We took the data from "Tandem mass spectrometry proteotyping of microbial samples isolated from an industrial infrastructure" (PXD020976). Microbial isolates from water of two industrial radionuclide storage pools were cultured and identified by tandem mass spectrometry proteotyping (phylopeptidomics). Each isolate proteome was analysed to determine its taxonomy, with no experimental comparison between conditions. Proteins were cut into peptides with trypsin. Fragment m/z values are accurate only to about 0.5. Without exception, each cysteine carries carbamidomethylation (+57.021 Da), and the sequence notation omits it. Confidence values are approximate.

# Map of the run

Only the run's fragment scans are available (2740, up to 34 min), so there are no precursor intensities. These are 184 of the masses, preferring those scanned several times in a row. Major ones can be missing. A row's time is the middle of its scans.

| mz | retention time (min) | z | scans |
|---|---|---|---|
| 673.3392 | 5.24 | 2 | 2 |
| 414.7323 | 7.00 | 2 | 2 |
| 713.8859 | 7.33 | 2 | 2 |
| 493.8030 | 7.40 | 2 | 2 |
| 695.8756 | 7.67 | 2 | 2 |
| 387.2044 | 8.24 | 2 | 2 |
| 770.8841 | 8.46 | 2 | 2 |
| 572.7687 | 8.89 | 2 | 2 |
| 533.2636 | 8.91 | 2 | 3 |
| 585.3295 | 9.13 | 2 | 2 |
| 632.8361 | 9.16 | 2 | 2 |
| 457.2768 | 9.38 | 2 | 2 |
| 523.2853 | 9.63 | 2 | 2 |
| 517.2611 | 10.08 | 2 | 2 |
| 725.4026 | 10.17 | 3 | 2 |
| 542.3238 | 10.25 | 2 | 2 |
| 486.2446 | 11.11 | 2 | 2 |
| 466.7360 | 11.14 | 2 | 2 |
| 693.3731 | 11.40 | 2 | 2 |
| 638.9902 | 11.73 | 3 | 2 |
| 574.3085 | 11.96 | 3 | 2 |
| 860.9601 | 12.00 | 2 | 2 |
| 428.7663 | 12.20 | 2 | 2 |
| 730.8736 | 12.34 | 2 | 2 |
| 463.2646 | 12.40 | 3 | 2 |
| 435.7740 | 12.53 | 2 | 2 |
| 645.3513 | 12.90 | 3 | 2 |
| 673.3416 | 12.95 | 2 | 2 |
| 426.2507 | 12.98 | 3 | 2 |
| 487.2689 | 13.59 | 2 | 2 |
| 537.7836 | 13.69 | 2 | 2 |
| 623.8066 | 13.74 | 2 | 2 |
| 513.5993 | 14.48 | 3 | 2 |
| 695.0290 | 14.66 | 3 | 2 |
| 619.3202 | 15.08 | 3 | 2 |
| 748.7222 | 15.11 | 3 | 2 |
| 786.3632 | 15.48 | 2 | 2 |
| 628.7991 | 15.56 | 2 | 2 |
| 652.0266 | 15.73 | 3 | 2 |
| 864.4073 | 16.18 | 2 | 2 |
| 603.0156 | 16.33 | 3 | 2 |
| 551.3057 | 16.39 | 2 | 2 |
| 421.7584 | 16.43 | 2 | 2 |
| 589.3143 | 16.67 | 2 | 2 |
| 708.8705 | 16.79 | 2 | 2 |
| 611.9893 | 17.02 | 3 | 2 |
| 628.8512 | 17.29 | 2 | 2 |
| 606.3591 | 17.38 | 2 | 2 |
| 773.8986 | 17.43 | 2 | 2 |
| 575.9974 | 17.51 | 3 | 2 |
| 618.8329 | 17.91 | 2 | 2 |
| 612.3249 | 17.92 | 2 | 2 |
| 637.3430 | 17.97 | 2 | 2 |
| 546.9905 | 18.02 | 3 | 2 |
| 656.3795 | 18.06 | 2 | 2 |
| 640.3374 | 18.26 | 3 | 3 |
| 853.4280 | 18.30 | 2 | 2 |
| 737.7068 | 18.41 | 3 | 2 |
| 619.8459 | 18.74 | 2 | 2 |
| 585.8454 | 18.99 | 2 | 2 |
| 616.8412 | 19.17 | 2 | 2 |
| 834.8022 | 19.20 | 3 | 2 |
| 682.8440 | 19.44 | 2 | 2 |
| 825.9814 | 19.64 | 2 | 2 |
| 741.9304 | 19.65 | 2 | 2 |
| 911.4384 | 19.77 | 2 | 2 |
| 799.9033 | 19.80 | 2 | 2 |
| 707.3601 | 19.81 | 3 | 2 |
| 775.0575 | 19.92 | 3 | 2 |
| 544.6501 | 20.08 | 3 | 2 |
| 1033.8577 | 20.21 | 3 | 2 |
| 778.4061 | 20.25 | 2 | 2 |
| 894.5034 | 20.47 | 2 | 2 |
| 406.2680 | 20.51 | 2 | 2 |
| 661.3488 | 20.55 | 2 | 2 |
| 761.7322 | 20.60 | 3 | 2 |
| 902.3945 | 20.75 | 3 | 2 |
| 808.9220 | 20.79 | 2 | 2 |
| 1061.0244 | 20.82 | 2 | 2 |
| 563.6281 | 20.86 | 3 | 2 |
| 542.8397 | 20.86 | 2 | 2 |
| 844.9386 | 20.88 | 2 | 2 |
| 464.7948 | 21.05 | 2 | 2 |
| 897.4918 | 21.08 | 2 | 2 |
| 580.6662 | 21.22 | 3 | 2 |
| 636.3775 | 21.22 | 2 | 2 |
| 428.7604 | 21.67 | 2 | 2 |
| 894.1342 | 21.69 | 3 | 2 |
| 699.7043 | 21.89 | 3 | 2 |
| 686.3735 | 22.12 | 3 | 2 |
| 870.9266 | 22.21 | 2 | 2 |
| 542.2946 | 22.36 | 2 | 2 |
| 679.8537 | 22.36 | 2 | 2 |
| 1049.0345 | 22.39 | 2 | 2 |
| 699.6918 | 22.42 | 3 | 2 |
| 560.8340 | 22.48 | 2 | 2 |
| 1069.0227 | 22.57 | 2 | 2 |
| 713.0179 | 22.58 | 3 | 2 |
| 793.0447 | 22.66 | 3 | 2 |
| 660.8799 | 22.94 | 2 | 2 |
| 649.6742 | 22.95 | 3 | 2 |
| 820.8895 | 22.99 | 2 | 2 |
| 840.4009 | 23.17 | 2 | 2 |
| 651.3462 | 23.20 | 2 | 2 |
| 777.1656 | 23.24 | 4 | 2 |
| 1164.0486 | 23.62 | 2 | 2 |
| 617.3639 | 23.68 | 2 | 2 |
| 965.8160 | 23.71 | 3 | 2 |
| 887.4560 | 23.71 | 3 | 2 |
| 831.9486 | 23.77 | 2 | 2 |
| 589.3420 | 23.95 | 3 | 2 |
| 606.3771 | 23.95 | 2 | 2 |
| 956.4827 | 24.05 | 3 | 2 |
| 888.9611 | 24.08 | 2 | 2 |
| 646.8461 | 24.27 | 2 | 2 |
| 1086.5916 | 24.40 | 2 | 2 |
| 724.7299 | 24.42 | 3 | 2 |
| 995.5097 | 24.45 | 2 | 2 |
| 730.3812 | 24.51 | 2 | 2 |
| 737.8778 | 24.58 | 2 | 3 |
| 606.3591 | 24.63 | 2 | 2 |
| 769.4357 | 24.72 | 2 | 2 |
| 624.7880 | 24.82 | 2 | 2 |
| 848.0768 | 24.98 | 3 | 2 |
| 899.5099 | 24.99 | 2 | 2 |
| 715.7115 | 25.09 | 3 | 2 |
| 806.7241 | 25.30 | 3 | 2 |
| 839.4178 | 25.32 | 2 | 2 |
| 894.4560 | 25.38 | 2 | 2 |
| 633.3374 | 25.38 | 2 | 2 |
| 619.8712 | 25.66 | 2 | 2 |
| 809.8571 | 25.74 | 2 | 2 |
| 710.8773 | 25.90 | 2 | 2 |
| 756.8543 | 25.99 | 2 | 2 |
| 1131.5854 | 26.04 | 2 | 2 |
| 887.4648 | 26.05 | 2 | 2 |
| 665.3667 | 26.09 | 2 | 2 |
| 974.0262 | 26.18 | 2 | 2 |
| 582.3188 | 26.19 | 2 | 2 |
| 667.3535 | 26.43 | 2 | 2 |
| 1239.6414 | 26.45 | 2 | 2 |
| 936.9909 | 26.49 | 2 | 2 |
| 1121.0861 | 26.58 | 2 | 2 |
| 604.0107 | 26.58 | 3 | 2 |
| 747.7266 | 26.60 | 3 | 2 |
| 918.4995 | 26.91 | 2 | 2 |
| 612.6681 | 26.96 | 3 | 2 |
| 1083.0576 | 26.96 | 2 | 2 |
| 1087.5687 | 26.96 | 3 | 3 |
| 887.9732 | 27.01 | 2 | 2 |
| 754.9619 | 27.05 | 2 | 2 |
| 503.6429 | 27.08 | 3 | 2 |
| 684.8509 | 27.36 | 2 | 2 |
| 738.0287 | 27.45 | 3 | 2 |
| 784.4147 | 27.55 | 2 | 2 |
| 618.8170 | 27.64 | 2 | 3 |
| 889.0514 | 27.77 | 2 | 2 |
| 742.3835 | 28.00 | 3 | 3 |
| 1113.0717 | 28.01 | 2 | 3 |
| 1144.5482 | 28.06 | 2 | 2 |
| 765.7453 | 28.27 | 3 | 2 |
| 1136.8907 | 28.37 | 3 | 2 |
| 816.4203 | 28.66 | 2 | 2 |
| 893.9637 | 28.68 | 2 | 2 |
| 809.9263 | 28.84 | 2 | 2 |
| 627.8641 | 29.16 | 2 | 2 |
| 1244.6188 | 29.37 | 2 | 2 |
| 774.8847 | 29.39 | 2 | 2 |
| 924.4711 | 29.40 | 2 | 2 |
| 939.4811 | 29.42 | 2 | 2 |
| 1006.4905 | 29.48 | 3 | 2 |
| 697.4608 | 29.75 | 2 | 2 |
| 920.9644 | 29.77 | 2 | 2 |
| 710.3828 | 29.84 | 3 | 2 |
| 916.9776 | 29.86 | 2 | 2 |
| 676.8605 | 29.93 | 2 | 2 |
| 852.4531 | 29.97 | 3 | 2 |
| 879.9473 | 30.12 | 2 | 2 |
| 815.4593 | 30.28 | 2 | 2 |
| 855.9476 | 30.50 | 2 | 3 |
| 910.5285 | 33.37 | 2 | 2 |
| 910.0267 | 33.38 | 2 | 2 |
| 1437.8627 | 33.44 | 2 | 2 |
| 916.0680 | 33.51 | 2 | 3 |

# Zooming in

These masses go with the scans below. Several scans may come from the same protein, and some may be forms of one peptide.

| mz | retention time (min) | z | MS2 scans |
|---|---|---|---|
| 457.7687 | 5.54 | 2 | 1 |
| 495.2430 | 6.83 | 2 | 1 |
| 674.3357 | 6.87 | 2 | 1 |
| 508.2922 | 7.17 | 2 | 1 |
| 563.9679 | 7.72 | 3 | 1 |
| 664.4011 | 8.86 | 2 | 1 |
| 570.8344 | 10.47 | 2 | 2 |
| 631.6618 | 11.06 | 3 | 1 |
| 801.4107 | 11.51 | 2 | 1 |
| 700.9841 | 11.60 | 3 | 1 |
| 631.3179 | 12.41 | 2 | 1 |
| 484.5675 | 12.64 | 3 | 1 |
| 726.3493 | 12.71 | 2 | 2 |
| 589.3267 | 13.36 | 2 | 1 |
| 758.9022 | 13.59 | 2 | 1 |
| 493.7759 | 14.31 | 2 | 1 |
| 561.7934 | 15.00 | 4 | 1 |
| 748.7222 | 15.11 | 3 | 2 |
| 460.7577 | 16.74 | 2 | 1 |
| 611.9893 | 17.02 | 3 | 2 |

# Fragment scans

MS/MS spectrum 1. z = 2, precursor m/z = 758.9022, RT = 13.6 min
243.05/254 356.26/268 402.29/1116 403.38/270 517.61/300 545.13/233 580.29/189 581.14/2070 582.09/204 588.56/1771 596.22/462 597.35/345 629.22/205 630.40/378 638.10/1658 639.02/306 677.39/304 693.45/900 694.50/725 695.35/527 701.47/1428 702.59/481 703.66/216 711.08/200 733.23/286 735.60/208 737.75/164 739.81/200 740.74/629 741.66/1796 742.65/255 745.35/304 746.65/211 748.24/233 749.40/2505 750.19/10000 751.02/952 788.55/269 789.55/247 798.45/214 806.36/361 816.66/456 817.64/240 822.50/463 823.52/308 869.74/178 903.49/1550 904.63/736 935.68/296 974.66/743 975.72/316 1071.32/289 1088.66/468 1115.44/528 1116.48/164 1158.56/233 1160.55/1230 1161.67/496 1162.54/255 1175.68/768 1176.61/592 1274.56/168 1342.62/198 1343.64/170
Top hit: ELVSNASDALDKVR
Estimated probability: 99%
Peak labels:
ion	m/z
b2	243.05
y3	402.29
y3 13C	403.38
y11²⁺	588.56
y5	630.40
y12²⁺	638.10
y6	701.47
y6 13C	702.59
precursor-H2O²⁺	750.19
y8	903.49
y8 13C	904.63
y9	974.66
y9 13C	975.72
y10	1088.66
b11	1115.44
b11 13C	1116.48
y11-NH3	1158.56
y11	1175.68
y11 13C	1176.61

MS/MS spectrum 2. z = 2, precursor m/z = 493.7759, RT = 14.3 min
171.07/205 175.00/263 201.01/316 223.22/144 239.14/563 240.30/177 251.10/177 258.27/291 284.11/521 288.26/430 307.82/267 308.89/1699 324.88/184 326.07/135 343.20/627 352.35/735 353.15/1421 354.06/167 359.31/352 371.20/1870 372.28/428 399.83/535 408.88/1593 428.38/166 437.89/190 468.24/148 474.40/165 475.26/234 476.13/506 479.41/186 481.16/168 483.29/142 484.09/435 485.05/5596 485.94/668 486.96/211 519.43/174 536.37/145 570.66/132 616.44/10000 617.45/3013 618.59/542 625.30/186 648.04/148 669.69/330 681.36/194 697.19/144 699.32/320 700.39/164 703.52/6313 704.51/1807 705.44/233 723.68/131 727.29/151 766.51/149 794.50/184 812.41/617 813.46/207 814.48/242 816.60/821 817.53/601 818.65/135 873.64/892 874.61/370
Top hit: LGLSPCAIR
Estimated probability: 99%
Peak labels:
ion	m/z
b2	171.07
y1	175.00
b3	284.11
y2	288.26
y5²⁺	308.89
y6²⁺	352.35
b4-H2O	353.15
b4-H2O 13C	354.06
y3	359.31
b4	371.20
b4 13C	372.28
y7²⁺	408.88
precursor-H2O²⁺	485.05
y5	616.44
y5 13C	617.45
b7	699.32
b7 13C	700.39
y6	703.52
y6 13C	704.51
b8	812.41
b8 13C	813.46
y7	816.60
y8	873.64
y8 13C	874.61

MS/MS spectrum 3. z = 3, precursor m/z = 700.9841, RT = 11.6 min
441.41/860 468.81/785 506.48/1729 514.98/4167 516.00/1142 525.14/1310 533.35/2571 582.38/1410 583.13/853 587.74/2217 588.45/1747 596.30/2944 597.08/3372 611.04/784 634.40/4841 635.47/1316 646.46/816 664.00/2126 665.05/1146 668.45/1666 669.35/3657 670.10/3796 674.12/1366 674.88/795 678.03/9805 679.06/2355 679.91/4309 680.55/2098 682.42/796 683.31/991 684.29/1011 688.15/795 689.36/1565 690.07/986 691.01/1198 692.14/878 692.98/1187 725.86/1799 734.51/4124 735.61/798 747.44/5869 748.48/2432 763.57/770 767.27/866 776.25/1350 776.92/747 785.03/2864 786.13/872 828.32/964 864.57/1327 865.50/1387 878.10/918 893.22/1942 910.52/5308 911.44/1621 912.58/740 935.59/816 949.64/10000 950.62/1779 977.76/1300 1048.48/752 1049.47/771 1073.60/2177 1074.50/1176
Top hit: M(ox)PEHQQNM(ox)YYITGESIK
Estimated probability: 99%
Peak labels:
ion	m/z
b7²⁺	441.41
b8²⁺	514.98
y5	533.35
b9²⁺	596.30
y10²⁺	611.04
y6	634.40
y6 13C	635.47
b10²⁺	678.03
b11²⁺	734.51
y7	747.44
y7 13C	748.48
b6	767.27
b12²⁺	785.03
y14²⁺	864.57
b14²⁺	878.10
y8	910.52
y8 13C	911.44
y16²⁺ or b16²⁺	977.76
y9	1073.60
y9 13C	1074.50

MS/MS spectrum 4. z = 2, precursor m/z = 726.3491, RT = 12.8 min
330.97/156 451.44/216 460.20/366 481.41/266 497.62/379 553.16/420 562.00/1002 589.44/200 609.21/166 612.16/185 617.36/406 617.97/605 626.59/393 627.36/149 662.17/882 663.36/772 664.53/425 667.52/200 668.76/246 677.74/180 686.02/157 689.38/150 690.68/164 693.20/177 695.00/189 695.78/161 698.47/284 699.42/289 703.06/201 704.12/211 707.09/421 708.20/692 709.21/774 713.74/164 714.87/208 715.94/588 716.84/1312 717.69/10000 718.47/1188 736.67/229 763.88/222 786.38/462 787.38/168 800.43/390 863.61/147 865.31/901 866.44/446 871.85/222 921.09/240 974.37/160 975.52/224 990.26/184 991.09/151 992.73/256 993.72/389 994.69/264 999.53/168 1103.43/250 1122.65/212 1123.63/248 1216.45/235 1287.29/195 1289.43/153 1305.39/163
Top hit: EAEEKEFEELAK
Estimated probability: 99%
Peak labels:
ion	m/z
y4	460.20
y9²⁺	562.00
y11²⁺	662.17
precursor-H2O²⁺	717.69
y7	865.31
y7 13C	866.44
b9-H2O	1103.43
y9	1122.65
b10-H2O	1216.45

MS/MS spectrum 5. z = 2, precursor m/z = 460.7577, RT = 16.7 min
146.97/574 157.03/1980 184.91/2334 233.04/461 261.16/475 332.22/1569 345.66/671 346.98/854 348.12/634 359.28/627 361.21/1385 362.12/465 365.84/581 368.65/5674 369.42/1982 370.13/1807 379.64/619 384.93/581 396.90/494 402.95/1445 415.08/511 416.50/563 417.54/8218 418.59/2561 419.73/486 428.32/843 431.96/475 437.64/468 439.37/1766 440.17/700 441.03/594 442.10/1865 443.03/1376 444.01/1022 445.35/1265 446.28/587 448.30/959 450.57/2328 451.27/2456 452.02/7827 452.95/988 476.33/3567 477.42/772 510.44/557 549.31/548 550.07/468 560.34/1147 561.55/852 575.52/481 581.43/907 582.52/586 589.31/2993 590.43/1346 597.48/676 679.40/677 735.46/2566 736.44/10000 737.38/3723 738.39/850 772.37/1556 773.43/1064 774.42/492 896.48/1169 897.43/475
Top hit: SPFLDTLK
Estimated probability: 99%
Peak labels:
ion	m/z
a2	157.03
b3	332.22
y3	361.21
y3 13C	362.12
y6²⁺	368.65
y7²⁺	417.54
b4	445.35
precursor-H2O²⁺	452.02
y4	476.33
y4 13C	477.42
b5	560.34
y5	589.31
y5 13C	590.43
y6	736.44
y6 13C	737.38
b7	774.42

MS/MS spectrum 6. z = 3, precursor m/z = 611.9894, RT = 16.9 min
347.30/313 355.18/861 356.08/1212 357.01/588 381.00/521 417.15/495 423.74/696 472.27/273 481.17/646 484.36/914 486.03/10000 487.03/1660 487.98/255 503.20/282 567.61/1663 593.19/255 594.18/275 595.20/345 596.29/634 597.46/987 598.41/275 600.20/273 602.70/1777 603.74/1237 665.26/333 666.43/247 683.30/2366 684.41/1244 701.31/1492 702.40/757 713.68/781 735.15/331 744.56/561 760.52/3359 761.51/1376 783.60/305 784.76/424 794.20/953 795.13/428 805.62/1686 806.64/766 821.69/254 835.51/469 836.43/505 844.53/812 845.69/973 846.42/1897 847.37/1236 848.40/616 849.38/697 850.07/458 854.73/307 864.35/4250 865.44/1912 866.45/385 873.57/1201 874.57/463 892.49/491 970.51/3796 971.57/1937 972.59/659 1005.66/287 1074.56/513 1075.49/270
Top hit: HSEFISYPIYLHVTK
Estimated probability: 99%
Peak labels:
ion	m/z
y3	347.30
y4	484.36
y8²⁺	486.03
y9²⁺	567.61
b5-H2O	596.29
y5	597.46
y5 13C	598.41
b6-H2O	683.30
b6-H2O 13C	684.41
b6	701.31
b6 13C	702.40
b12²⁺	744.56
y6	760.52
y6 13C	761.51
b13²⁺	794.20
y13²⁺	805.62
b14²⁺	844.53
b7-H2O	846.42
b7-H2O 13C	847.37
b7	864.35
b7 13C	865.44
y7	873.57
y7 13C	874.57
y8	970.51
y8 13C	971.57
b9	1074.56
b9 13C	1075.49

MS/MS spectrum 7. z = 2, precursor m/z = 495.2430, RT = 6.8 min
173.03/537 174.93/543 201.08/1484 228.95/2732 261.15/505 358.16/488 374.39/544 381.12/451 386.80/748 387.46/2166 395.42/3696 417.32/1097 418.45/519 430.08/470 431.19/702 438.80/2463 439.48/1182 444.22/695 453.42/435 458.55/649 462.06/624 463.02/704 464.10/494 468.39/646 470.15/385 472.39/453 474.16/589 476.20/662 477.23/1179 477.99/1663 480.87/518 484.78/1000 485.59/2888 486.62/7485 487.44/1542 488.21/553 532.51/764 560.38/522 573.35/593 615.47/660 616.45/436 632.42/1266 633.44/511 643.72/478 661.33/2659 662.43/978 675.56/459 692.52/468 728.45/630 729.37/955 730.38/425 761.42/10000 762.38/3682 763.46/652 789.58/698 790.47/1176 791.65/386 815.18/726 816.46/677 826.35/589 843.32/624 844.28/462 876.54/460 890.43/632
Top hit: VEEEELNK
Estimated probability: 99%
Peak labels:
ion	m/z
a2	201.08
b2	228.95
y2	261.15
b3	358.16
y3	374.39
precursor-H2O²⁺	486.62
y5	632.42
y5 13C	633.44
b6	729.37
b6 13C	730.38
y6	761.42
y6 13C	762.38
b7-NH3	826.35
b7	843.32
y7	890.43

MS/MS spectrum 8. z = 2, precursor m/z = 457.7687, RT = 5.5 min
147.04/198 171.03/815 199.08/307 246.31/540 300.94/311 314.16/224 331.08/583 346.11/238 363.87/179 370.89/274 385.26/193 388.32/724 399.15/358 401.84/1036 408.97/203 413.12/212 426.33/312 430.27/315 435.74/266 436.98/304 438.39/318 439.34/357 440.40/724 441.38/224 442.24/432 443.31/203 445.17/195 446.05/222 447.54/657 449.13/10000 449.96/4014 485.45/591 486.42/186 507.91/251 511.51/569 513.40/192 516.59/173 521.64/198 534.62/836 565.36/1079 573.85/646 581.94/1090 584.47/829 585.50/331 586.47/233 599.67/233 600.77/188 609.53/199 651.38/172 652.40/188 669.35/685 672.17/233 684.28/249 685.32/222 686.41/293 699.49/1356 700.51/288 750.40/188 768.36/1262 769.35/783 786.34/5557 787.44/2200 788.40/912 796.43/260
Top hit: KEINPSVK
Estimated probability: 98%
Peak labels:
ion	m/z
y1	147.04
y2	246.31
y4	430.27
precursor-H2O²⁺	449.13
b5-NH3	565.36
b6	669.35
b7	768.36
y7	786.34
y7 13C	787.44

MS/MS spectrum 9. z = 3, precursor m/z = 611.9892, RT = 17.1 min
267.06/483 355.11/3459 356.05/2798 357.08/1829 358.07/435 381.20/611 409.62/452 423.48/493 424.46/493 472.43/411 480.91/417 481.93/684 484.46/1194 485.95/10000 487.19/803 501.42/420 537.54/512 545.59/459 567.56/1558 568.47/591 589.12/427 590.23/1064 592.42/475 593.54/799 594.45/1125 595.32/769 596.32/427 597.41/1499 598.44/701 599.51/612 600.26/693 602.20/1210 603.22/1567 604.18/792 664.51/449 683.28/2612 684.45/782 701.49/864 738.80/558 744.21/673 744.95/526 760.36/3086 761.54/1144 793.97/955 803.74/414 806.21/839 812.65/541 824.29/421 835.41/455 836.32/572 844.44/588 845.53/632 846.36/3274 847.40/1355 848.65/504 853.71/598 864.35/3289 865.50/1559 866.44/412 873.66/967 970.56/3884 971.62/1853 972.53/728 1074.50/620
Same precursor as scan 6 and at about the same time. Recurring here: scan 6's b14²⁺, y4, y5, y6, y7, y8, y8²⁺ and y9²⁺.
Top hit: HSEFISYPIYLHVTK
Estimated probability: 99%
Peak labels:
ion	m/z
y4	484.46
y8²⁺	485.95
b4	501.42
y9²⁺	567.56
y5	597.41
y5 13C	598.44
b6-H2O	683.28
b6-H2O 13C	684.45
b6	701.49
y6	760.36
y6 13C	761.54
b13²⁺	793.97
b14²⁺	844.44
b7-H2O	846.36
b7-H2O 13C	847.40
b7	864.35
b7 13C	865.50
y7	873.66
y8	970.56
y8 13C	971.62
b9	1074.50

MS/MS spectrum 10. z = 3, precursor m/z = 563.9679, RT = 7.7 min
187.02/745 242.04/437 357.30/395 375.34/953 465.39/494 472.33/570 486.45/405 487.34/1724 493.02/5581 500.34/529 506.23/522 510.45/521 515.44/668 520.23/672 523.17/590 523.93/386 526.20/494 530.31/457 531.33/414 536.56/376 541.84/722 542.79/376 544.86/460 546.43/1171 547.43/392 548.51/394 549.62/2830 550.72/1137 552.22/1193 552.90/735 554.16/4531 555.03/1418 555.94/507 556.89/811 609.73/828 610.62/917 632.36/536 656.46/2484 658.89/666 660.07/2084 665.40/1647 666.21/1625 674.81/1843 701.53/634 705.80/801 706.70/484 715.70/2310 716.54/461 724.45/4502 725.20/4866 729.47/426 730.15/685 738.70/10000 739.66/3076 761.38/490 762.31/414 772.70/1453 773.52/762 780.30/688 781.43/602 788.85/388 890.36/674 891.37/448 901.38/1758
Compared with scan 7, the neutral mass is about 700.41 Da heavier. Recurring here: scan 7's y5, y6 and y7.
Top hit: TIKETKVEEEELNK
Estimated probability: 99%
Peak labels:
ion	m/z
b8²⁺	465.39
b4	472.33
y12³⁺	493.02
y10²⁺	609.73
y5	632.36
b11²⁺	658.89
y11-H2O²⁺	665.40
y11²⁺	674.81
b6	701.53
b12²⁺	715.70
y12²⁺	738.70
y6	761.38
b13²⁺	772.70
y7	890.36
y7 13C	891.37

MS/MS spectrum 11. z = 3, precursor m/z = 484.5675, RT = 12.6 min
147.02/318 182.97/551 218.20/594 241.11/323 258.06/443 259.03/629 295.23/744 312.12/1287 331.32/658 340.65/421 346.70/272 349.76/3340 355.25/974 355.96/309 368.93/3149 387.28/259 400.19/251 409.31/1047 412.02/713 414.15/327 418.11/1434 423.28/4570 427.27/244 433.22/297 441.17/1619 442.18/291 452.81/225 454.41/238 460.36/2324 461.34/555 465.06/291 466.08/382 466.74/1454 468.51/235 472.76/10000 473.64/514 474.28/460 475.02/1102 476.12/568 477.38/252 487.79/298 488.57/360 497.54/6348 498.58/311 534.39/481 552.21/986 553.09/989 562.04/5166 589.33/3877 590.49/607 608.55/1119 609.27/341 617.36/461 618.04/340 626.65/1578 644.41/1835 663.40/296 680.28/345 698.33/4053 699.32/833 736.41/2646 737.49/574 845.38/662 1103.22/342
Top hit: EAEEKEFEELAK
Estimated probability: 99%
Peak labels:
ion	m/z
y1	147.02
y2	218.20
y5²⁺	295.23
b3-H2O	312.12
y3	331.32
b6-H2O²⁺	349.76
y6²⁺	368.93
y10³⁺	418.11
b7-H2O²⁺	423.28
y7²⁺	433.22
b4-H2O	441.17
b4-H2O 13C	442.18
y4	460.36
y4 13C	461.34
y8²⁺	497.54
b9-H2O²⁺	552.21
y9-H2O²⁺ or b9-NH3²⁺	553.09
y9²⁺	562.04
y5	589.33
y5 13C	590.49
y10²⁺	626.65
b11-H2O²⁺	644.41
b6-H2O	698.33
b6-H2O 13C	699.32
y6	736.41
y6 13C	737.49
b7-H2O	845.38

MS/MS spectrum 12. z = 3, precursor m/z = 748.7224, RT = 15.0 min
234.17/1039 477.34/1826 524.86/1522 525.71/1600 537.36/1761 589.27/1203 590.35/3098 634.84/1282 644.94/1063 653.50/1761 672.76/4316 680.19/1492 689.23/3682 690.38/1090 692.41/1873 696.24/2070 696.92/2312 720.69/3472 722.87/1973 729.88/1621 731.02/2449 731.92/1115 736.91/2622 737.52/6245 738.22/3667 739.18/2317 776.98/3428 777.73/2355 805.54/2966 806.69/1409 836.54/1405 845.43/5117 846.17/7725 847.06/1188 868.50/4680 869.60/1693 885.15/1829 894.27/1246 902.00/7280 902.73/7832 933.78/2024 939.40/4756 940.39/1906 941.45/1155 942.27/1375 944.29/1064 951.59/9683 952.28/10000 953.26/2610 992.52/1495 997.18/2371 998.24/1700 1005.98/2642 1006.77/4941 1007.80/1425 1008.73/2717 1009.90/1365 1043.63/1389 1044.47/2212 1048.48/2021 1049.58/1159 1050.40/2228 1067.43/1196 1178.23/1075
Top hit: GTAIVLHLKDEQADYLNESK
Estimated probability: 99%
Peak labels:
ion	m/z
y2	234.17
y4	477.34
b10²⁺	524.86
b6-H2O	537.36
b11²⁺	589.27
y5	590.35
y16³⁺	634.84
b12²⁺	653.50
y17³⁺	672.76
b13²⁺	689.23
b7	692.41
y18³⁺	696.24
y12²⁺	720.69
y19³⁺	729.88
b14-H2O²⁺	737.52
y13²⁺	776.98
b8	805.54
b8 13C	806.69
y14²⁺	845.43
y7	868.50
y7 13C	869.60
y15²⁺	902.00
b9	933.78
y8	939.40
y8 13C	940.39
y16²⁺	951.59
b18-H2O²⁺	997.18
b18²⁺	1005.98
y18²⁺	1043.63
b10	1048.48
y9	1067.43

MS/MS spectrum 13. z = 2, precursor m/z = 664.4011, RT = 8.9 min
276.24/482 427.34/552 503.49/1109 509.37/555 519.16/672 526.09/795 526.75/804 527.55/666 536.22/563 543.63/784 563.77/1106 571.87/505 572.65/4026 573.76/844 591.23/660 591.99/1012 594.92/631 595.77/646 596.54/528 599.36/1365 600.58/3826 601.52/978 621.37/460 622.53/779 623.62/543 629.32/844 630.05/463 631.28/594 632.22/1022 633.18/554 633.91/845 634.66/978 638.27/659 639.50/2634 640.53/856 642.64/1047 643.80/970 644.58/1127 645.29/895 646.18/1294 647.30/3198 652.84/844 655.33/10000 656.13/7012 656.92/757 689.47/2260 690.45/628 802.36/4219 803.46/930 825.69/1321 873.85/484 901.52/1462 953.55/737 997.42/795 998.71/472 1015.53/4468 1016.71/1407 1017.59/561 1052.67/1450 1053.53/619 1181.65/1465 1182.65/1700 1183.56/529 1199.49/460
Top hit: ALKNVLGEKVEK
Estimated probability: 99%
Peak labels:
ion	m/z
y2	276.24
b4	427.34
y4	503.49
b5-NH3	509.37
y10²⁺	572.65
b6-H2O	621.37
b6-NH3	622.53
y5	632.22
y5 13C	633.18
b6	639.50
b6 13C	640.53
precursor-H2O²⁺	655.33
y6	689.47
y6 13C	690.45
y7	802.36
y7 13C	803.46
b8	825.69
y8	901.52
b9	953.55
y9	1015.53
y9 13C	1016.71
b10	1052.67
b10 13C	1053.53
b11	1181.65

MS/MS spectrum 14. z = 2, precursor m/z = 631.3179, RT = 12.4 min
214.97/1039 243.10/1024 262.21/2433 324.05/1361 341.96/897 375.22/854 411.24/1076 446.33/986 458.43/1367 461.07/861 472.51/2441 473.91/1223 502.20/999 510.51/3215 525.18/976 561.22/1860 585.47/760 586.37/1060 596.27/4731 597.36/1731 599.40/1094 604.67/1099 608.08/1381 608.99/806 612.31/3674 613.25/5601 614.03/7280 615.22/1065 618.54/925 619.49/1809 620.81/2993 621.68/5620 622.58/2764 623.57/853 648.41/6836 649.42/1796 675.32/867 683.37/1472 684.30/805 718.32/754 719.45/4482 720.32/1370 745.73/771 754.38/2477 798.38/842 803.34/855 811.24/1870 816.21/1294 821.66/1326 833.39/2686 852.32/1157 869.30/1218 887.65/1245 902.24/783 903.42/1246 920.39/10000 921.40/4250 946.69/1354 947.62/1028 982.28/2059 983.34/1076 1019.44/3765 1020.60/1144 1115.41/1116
Relative to scan 1, this peptide measures about 255.17 Da lighter. Shared peaks include that scan's b2 and b11. Moved by the same mass: scan 1's y5 to 375.22 (y3 here), y6 to 446.33 (y4 here), y8 to 648.41 (y6 here), y9 to 719.45 (y7 here), y10 to 833.39 (y8 here).
Top hit: ELVSNASDALDK
Estimated probability: 99%
Peak labels:
ion	m/z
a2	214.97
b2	243.10
y2	262.21
b3-H2O	324.05
y3	375.22
b4-H2O	411.24
y4	446.33
y10²⁺	510.51
b5-H2O	525.18
y5	561.22
b6-H2O	596.27
b6-H2O 13C	597.36
y6	648.41
y6 13C	649.42
b7-H2O	683.37
y7	719.45
y7 13C	720.32
b8-H2O	798.38
b8	816.21
y8	833.39
b9-H2O	869.30
y9-H2O	902.24
y9-NH3	903.42
y9	920.39
y9 13C	921.40
y10	1019.44
y10 13C	1020.60
b11	1115.41

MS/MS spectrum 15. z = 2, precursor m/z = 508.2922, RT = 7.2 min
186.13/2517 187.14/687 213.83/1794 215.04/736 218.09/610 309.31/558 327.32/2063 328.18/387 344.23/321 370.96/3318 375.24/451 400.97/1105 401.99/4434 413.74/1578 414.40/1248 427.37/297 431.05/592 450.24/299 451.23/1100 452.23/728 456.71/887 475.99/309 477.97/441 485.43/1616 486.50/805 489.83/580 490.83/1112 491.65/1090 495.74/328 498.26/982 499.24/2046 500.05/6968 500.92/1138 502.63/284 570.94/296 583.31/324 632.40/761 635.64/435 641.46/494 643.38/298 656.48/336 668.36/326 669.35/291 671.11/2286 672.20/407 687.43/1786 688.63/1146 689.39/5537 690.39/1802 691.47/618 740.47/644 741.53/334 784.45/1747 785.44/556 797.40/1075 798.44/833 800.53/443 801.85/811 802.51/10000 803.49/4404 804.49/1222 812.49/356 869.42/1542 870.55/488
Against scan 13, the neutral mass is about 312.22 Da lighter. Recurring here: scan 13's y5, y6 and y7. Shifted by that mass: scan 13's b6 to 327.32 (b3 here), b9 to 641.46 (b6 here), b10 to 740.47 (b7 here), b11 to 869.42 (b8 here).
Top hit: NVLGEKVEK
Estimated probability: 95%
Peak labels:
ion	m/z
a2	186.13
b3-H2O	309.31
b3	327.32
b7²⁺	370.96
y3	375.24
y7²⁺	401.99
y8²⁺	451.23
precursor-H2O²⁺	499.24
y5	632.40
b6	641.46
y6	689.39
y6 13C	690.39
b7	740.47
b7 13C	741.53
y7-H2O	784.45
y7	802.51
y7 13C	803.49
b8	869.42
b8 13C	870.55

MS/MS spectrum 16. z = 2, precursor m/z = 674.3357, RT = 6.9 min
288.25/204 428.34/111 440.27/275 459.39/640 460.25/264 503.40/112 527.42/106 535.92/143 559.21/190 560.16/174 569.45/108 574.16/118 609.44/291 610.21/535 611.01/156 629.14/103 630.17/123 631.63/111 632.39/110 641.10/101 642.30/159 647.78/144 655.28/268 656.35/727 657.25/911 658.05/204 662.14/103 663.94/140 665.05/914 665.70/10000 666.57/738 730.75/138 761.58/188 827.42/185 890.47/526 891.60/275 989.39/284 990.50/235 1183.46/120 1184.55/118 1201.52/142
Top hit: ETKVEEEELNK
Estimated probability: 99%
Peak labels:
ion	m/z
b4-H2O	440.27
y10²⁺	610.21
precursor-H2O²⁺	665.70
y7	890.47
y7 13C	891.60
y8	989.39

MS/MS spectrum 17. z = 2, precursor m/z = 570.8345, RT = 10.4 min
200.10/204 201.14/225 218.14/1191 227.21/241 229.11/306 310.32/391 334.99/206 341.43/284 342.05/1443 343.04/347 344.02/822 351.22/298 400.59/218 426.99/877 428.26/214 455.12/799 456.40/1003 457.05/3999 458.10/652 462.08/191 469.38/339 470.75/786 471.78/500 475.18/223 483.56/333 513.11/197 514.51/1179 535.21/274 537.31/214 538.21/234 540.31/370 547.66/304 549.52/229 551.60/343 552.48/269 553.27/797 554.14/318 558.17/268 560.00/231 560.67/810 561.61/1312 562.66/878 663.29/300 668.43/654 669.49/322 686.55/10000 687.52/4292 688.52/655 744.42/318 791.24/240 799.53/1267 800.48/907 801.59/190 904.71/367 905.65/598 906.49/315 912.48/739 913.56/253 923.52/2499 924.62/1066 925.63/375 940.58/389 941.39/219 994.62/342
Top hit: IDIIPNKEAK
Estimated probability: 99%
Peak labels:
ion	m/z
y2-H2O	200.10
y2	218.14
b2	229.11
b3	342.05
y6²⁺	344.02
y8²⁺	457.05
y4	475.18
y9²⁺	514.51
precursor-H2O²⁺	561.61
y6-H2O	668.43
y6	686.55
y6 13C	687.52
y7	799.53
b8-H2O	905.65
y8	912.48
y8 13C	913.56
b8	923.52
b8 13C	924.62
b9	994.62

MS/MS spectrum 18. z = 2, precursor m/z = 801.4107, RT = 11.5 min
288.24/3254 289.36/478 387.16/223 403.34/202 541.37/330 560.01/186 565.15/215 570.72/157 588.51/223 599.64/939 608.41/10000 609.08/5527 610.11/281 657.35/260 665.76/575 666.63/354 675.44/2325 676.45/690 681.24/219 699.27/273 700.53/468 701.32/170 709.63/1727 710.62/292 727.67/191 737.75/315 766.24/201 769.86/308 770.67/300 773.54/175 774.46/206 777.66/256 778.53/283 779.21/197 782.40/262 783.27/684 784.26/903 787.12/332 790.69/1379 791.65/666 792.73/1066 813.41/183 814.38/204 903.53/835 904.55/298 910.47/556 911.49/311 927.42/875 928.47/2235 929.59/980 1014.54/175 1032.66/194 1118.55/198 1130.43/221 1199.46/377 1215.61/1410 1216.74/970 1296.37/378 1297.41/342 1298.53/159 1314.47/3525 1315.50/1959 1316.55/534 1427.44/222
Top hit: ALSDPSQLDSGKDLR
Estimated probability: 99%
Peak labels:
ion	m/z
y2	288.24
b4	387.16
y3	403.34
y5	588.51
y11-H2O²⁺	599.64
y11²⁺	608.41
y6	675.44
y6 13C	676.45
b7-H2O	681.24
b7	699.27
y13²⁺	709.63
y7	790.69
y7 13C	791.65
precursor-H2O²⁺	792.73
y8	903.53
y8 13C	904.55
b9-NH3	910.47
b9-NH3 13C	911.49
b9	927.42
b12	1199.46
y11	1215.61
y11 13C	1216.74
b13	1314.47
b13 13C	1315.50

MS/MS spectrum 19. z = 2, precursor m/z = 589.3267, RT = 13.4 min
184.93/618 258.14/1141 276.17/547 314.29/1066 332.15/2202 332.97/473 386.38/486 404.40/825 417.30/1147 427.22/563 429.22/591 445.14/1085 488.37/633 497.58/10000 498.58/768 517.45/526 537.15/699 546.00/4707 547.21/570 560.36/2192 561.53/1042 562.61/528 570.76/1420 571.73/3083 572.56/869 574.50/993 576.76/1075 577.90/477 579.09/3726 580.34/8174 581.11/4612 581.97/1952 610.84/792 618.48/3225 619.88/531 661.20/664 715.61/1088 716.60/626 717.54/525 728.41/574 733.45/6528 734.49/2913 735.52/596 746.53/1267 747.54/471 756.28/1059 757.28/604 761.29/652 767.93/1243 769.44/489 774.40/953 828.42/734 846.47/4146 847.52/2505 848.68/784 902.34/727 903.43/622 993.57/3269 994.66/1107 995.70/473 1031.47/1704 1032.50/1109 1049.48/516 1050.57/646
Against scan 5, this peptide measures about 257.14 Da heavier. Shared peaks include that scan's b3, b4, b5 and b7. Shifted by that mass, divided by the ion's charge: that scan's y3 to 618.48 (y5 here), y4 to 733.45 (y6 here), y5 to 846.47 (y7 here), y6 to 993.57 (y8 here), y6²⁺ to 497.58 (y8²⁺ here).
Top hit: SPFLDTLKEK
Estimated probability: 99%
Peak labels:
ion	m/z
b2	184.93
y2-H2O	258.14
y2	276.17
b3-H2O	314.29
b3	332.15
y3-H2O	386.38
y3	404.40
a4	417.30
b4-H2O	427.22
b4	445.14
y8²⁺	497.58
y4	517.45
y9²⁺	546.00
b5	560.36
b5 13C	561.53
precursor-H2O²⁺	580.34
y5	618.48
b6	661.20
y6	733.45
y6 13C	734.49
b7-H2O	756.28
b7-H2O 13C	757.28
b7	774.40
y7-H2O	828.42
y7	846.47
y7 13C	847.52
b8	902.34
y8	993.57
y8 13C	994.66
b9	1031.47
b9 13C	1032.50

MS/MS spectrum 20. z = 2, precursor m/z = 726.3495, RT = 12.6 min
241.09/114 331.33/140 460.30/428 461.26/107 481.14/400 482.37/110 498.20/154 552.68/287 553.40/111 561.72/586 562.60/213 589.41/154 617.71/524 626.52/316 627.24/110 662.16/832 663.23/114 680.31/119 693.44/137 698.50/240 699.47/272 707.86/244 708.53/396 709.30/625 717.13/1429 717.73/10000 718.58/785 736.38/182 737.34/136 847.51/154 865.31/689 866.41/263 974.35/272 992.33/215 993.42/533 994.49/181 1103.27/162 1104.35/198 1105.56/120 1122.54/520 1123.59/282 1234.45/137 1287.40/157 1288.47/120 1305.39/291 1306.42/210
Same precursor as scan 4 and at about the same time. The peaks in common include scan 4's y4, y7, y9, y9²⁺ and y11²⁺.
Top hit: EAEEKEFEELAK
Estimated probability: 99%
Peak labels:
ion	m/z
y4	460.30
y4 13C	461.26
y9²⁺	561.72
y10²⁺	626.52
y11²⁺	662.16
precursor-H2O²⁺	717.73
y7	865.31
y7 13C	866.41
b8-H2O	974.35
b8	992.33
y8	993.42
y8 13C	994.49
y9	1122.54
y9 13C	1123.59

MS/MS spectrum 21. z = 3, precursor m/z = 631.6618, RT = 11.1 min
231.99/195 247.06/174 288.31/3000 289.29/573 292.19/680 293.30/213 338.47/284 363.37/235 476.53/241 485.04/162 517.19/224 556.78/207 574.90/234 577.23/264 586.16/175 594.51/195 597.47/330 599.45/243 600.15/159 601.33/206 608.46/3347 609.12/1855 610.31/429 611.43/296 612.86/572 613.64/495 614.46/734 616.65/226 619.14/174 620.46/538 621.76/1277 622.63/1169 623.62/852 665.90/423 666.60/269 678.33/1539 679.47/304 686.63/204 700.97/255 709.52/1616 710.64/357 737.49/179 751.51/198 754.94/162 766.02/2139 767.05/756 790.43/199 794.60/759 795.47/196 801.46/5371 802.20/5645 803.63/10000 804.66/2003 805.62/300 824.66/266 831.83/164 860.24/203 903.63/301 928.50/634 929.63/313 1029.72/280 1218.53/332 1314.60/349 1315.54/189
Relative to scan 18, the neutral mass is about 291.16 Da heavier. Shared peaks include scan 18's y2, y7, y8, y11²⁺ and y13²⁺. Shifted by that mass: that scan's b4 to 678.33 (b6 here), b9 to 1218.53 (b11 here).
Top hit: YKALSDPSQLDSGKDLR
Estimated probability: 99%
Peak labels:
ion	m/z
y2	288.31
b2	292.19
b3	363.37
y11²⁺	608.46
y12²⁺	665.90
b6	678.33
b6 13C	679.47
y13²⁺	709.52
y14²⁺	766.02
y7	790.43
y15²⁺	801.46
b15²⁺	803.63
b16²⁺	860.24
y8	903.63
b11	1218.53

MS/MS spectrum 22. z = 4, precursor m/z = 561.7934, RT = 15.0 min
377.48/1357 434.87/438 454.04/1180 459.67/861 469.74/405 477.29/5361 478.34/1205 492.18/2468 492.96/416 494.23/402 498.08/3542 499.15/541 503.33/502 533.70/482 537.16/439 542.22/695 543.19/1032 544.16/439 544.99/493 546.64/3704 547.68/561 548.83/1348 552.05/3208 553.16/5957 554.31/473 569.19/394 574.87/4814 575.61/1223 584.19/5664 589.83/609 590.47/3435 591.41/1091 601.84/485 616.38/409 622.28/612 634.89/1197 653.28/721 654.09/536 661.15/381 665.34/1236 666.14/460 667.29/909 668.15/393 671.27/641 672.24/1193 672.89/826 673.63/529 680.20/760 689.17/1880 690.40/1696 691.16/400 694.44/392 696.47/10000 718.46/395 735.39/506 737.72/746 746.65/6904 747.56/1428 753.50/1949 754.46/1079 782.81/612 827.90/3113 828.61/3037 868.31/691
The same neutral mass as scan 12, in a different charge state and at about the same time. Recurring here: that scan's b13²⁺, y4, y5, y16³⁺ and y18³⁺.
Top hit: GTAIVLHLKDEQADYLNESK
Estimated probability: 99%
Peak labels:
ion	m/z
y6²⁺	377.48
y4	477.29
y4 13C	478.34
b14³⁺	498.08
y5	590.47
y5 13C	591.41
y16³⁺	634.89
b13²⁺	689.17
y18³⁺	696.47
b14²⁺	746.65
y6	753.50
y6 13C	754.46
b15²⁺	827.90

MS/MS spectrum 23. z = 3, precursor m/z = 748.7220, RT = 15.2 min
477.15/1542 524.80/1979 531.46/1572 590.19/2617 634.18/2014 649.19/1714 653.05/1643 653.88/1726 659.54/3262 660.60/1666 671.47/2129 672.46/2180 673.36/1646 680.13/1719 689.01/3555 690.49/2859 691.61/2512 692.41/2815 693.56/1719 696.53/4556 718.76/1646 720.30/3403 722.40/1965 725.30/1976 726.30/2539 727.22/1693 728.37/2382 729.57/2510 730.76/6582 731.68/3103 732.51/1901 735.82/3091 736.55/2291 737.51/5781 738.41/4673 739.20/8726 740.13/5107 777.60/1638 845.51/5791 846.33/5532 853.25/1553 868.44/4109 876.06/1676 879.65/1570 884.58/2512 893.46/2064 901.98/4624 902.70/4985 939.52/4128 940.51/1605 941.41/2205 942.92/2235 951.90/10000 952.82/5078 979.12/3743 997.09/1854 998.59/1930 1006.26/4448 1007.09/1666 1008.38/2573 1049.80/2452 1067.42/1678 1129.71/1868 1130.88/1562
Same precursor as scan 12 and at about the same time. The peaks in common include that scan's y4, y7, y8, y9, y12²⁺, y14²⁺, y15²⁺ and y16²⁺.
Top hit: GTAIVLHLKDEQADYLNESK
Estimated probability: 99%
Peak labels:
ion	m/z
y4	477.15
b10²⁺	524.80
y5 or b16³⁺	590.19
b13²⁺	689.01
b7	692.41
y12²⁺	720.30
y14²⁺	845.51
y7	868.44
b16²⁺	884.58
y15²⁺	901.98
y8	939.52
y8 13C	940.51
b17²⁺	941.41
y16²⁺	951.90
b18²⁺	1006.26
y17²⁺	1008.38
b19²⁺	1049.80
y9	1067.42

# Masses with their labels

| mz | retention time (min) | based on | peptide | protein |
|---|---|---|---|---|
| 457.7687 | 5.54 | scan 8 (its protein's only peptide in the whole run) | KEINPSVK | Zinc/iron permease (A0A168K0I1) (rests on one peptide) |
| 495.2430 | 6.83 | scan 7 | VEEEELNK | Heat shock protein 90 (A0A168ATP8) |
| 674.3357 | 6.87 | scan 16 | ETKVEEEELNK | Heat shock protein 90 (A0A168ATP8) |
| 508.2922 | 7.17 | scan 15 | NVLGEKVEK | Heat shock protein 90 (A0A168ATP8) |
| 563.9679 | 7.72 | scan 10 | TIKETKVEEEELNK | Heat shock protein 90 (A0A168ATP8) |
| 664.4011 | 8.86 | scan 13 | ALKNVLGEKVEK | Heat shock protein 90 (A0A168ATP8) |
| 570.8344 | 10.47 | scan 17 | IDIIPNKEAK | Heat shock protein 90 (A0A168ATP8) |
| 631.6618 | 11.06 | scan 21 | YKALSDPSQLDSGKDLR | Heat shock protein 90 (A0A168ATP8) |
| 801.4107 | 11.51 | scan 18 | ALSDPSQLDSGKDLR | Heat shock protein 90 (A0A168ATP8) |
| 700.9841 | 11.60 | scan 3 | M(ox)PEHQQNM(ox)YYITGESIK | Heat shock protein 90 (A0A168ATP8) |
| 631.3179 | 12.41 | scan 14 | ELVSNASDALDK | Heat shock protein 90 (A0A168ATP8) |
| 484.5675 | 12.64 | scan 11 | EAEEKEFEELAK | Heat shock protein 90 (A0A168ATP8) |
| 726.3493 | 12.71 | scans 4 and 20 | EAEEKEFEELAK | Heat shock protein 90 (A0A168ATP8) |
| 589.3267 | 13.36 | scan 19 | SPFLDTLKEK | Heat shock protein 90 (A0A168ATP8) |
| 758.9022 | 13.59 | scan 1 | ELVSNASDALDKVR | Heat shock protein 90 (A0A168ATP8) |
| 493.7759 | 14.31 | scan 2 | LGLSPCAIR | Heat shock protein 90 (A0A168ATP8) |
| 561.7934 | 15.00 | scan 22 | GTAIVLHLKDEQADYLNESK | Heat shock protein 90 (A0A168ATP8) |
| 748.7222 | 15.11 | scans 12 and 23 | GTAIVLHLKDEQADYLNESK | Heat shock protein 90 (A0A168ATP8) |
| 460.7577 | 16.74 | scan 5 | SPFLDTLK | Heat shock protein 90 (A0A168ATP8) |
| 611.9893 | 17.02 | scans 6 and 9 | HSEFISYPIYLHVTK | Heat shock protein 90 (A0A168ATP8) |

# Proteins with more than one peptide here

- Scans 1, 2, 3, 4, 5, 6, 7, 9, 10, 11, 12, 13, 14, 15, 16, 17, 18, 19, 20, 21, 22 and 23: 17 peptides of Heat shock protein 90 (LEL_10053, A0A168ATP8, Akanthomyces lecanii). These scans cover residues 32-72, 169-188, 196-210, 251-264, 456-472, 477-486, 533-556 and 563-571 of its 700 residues.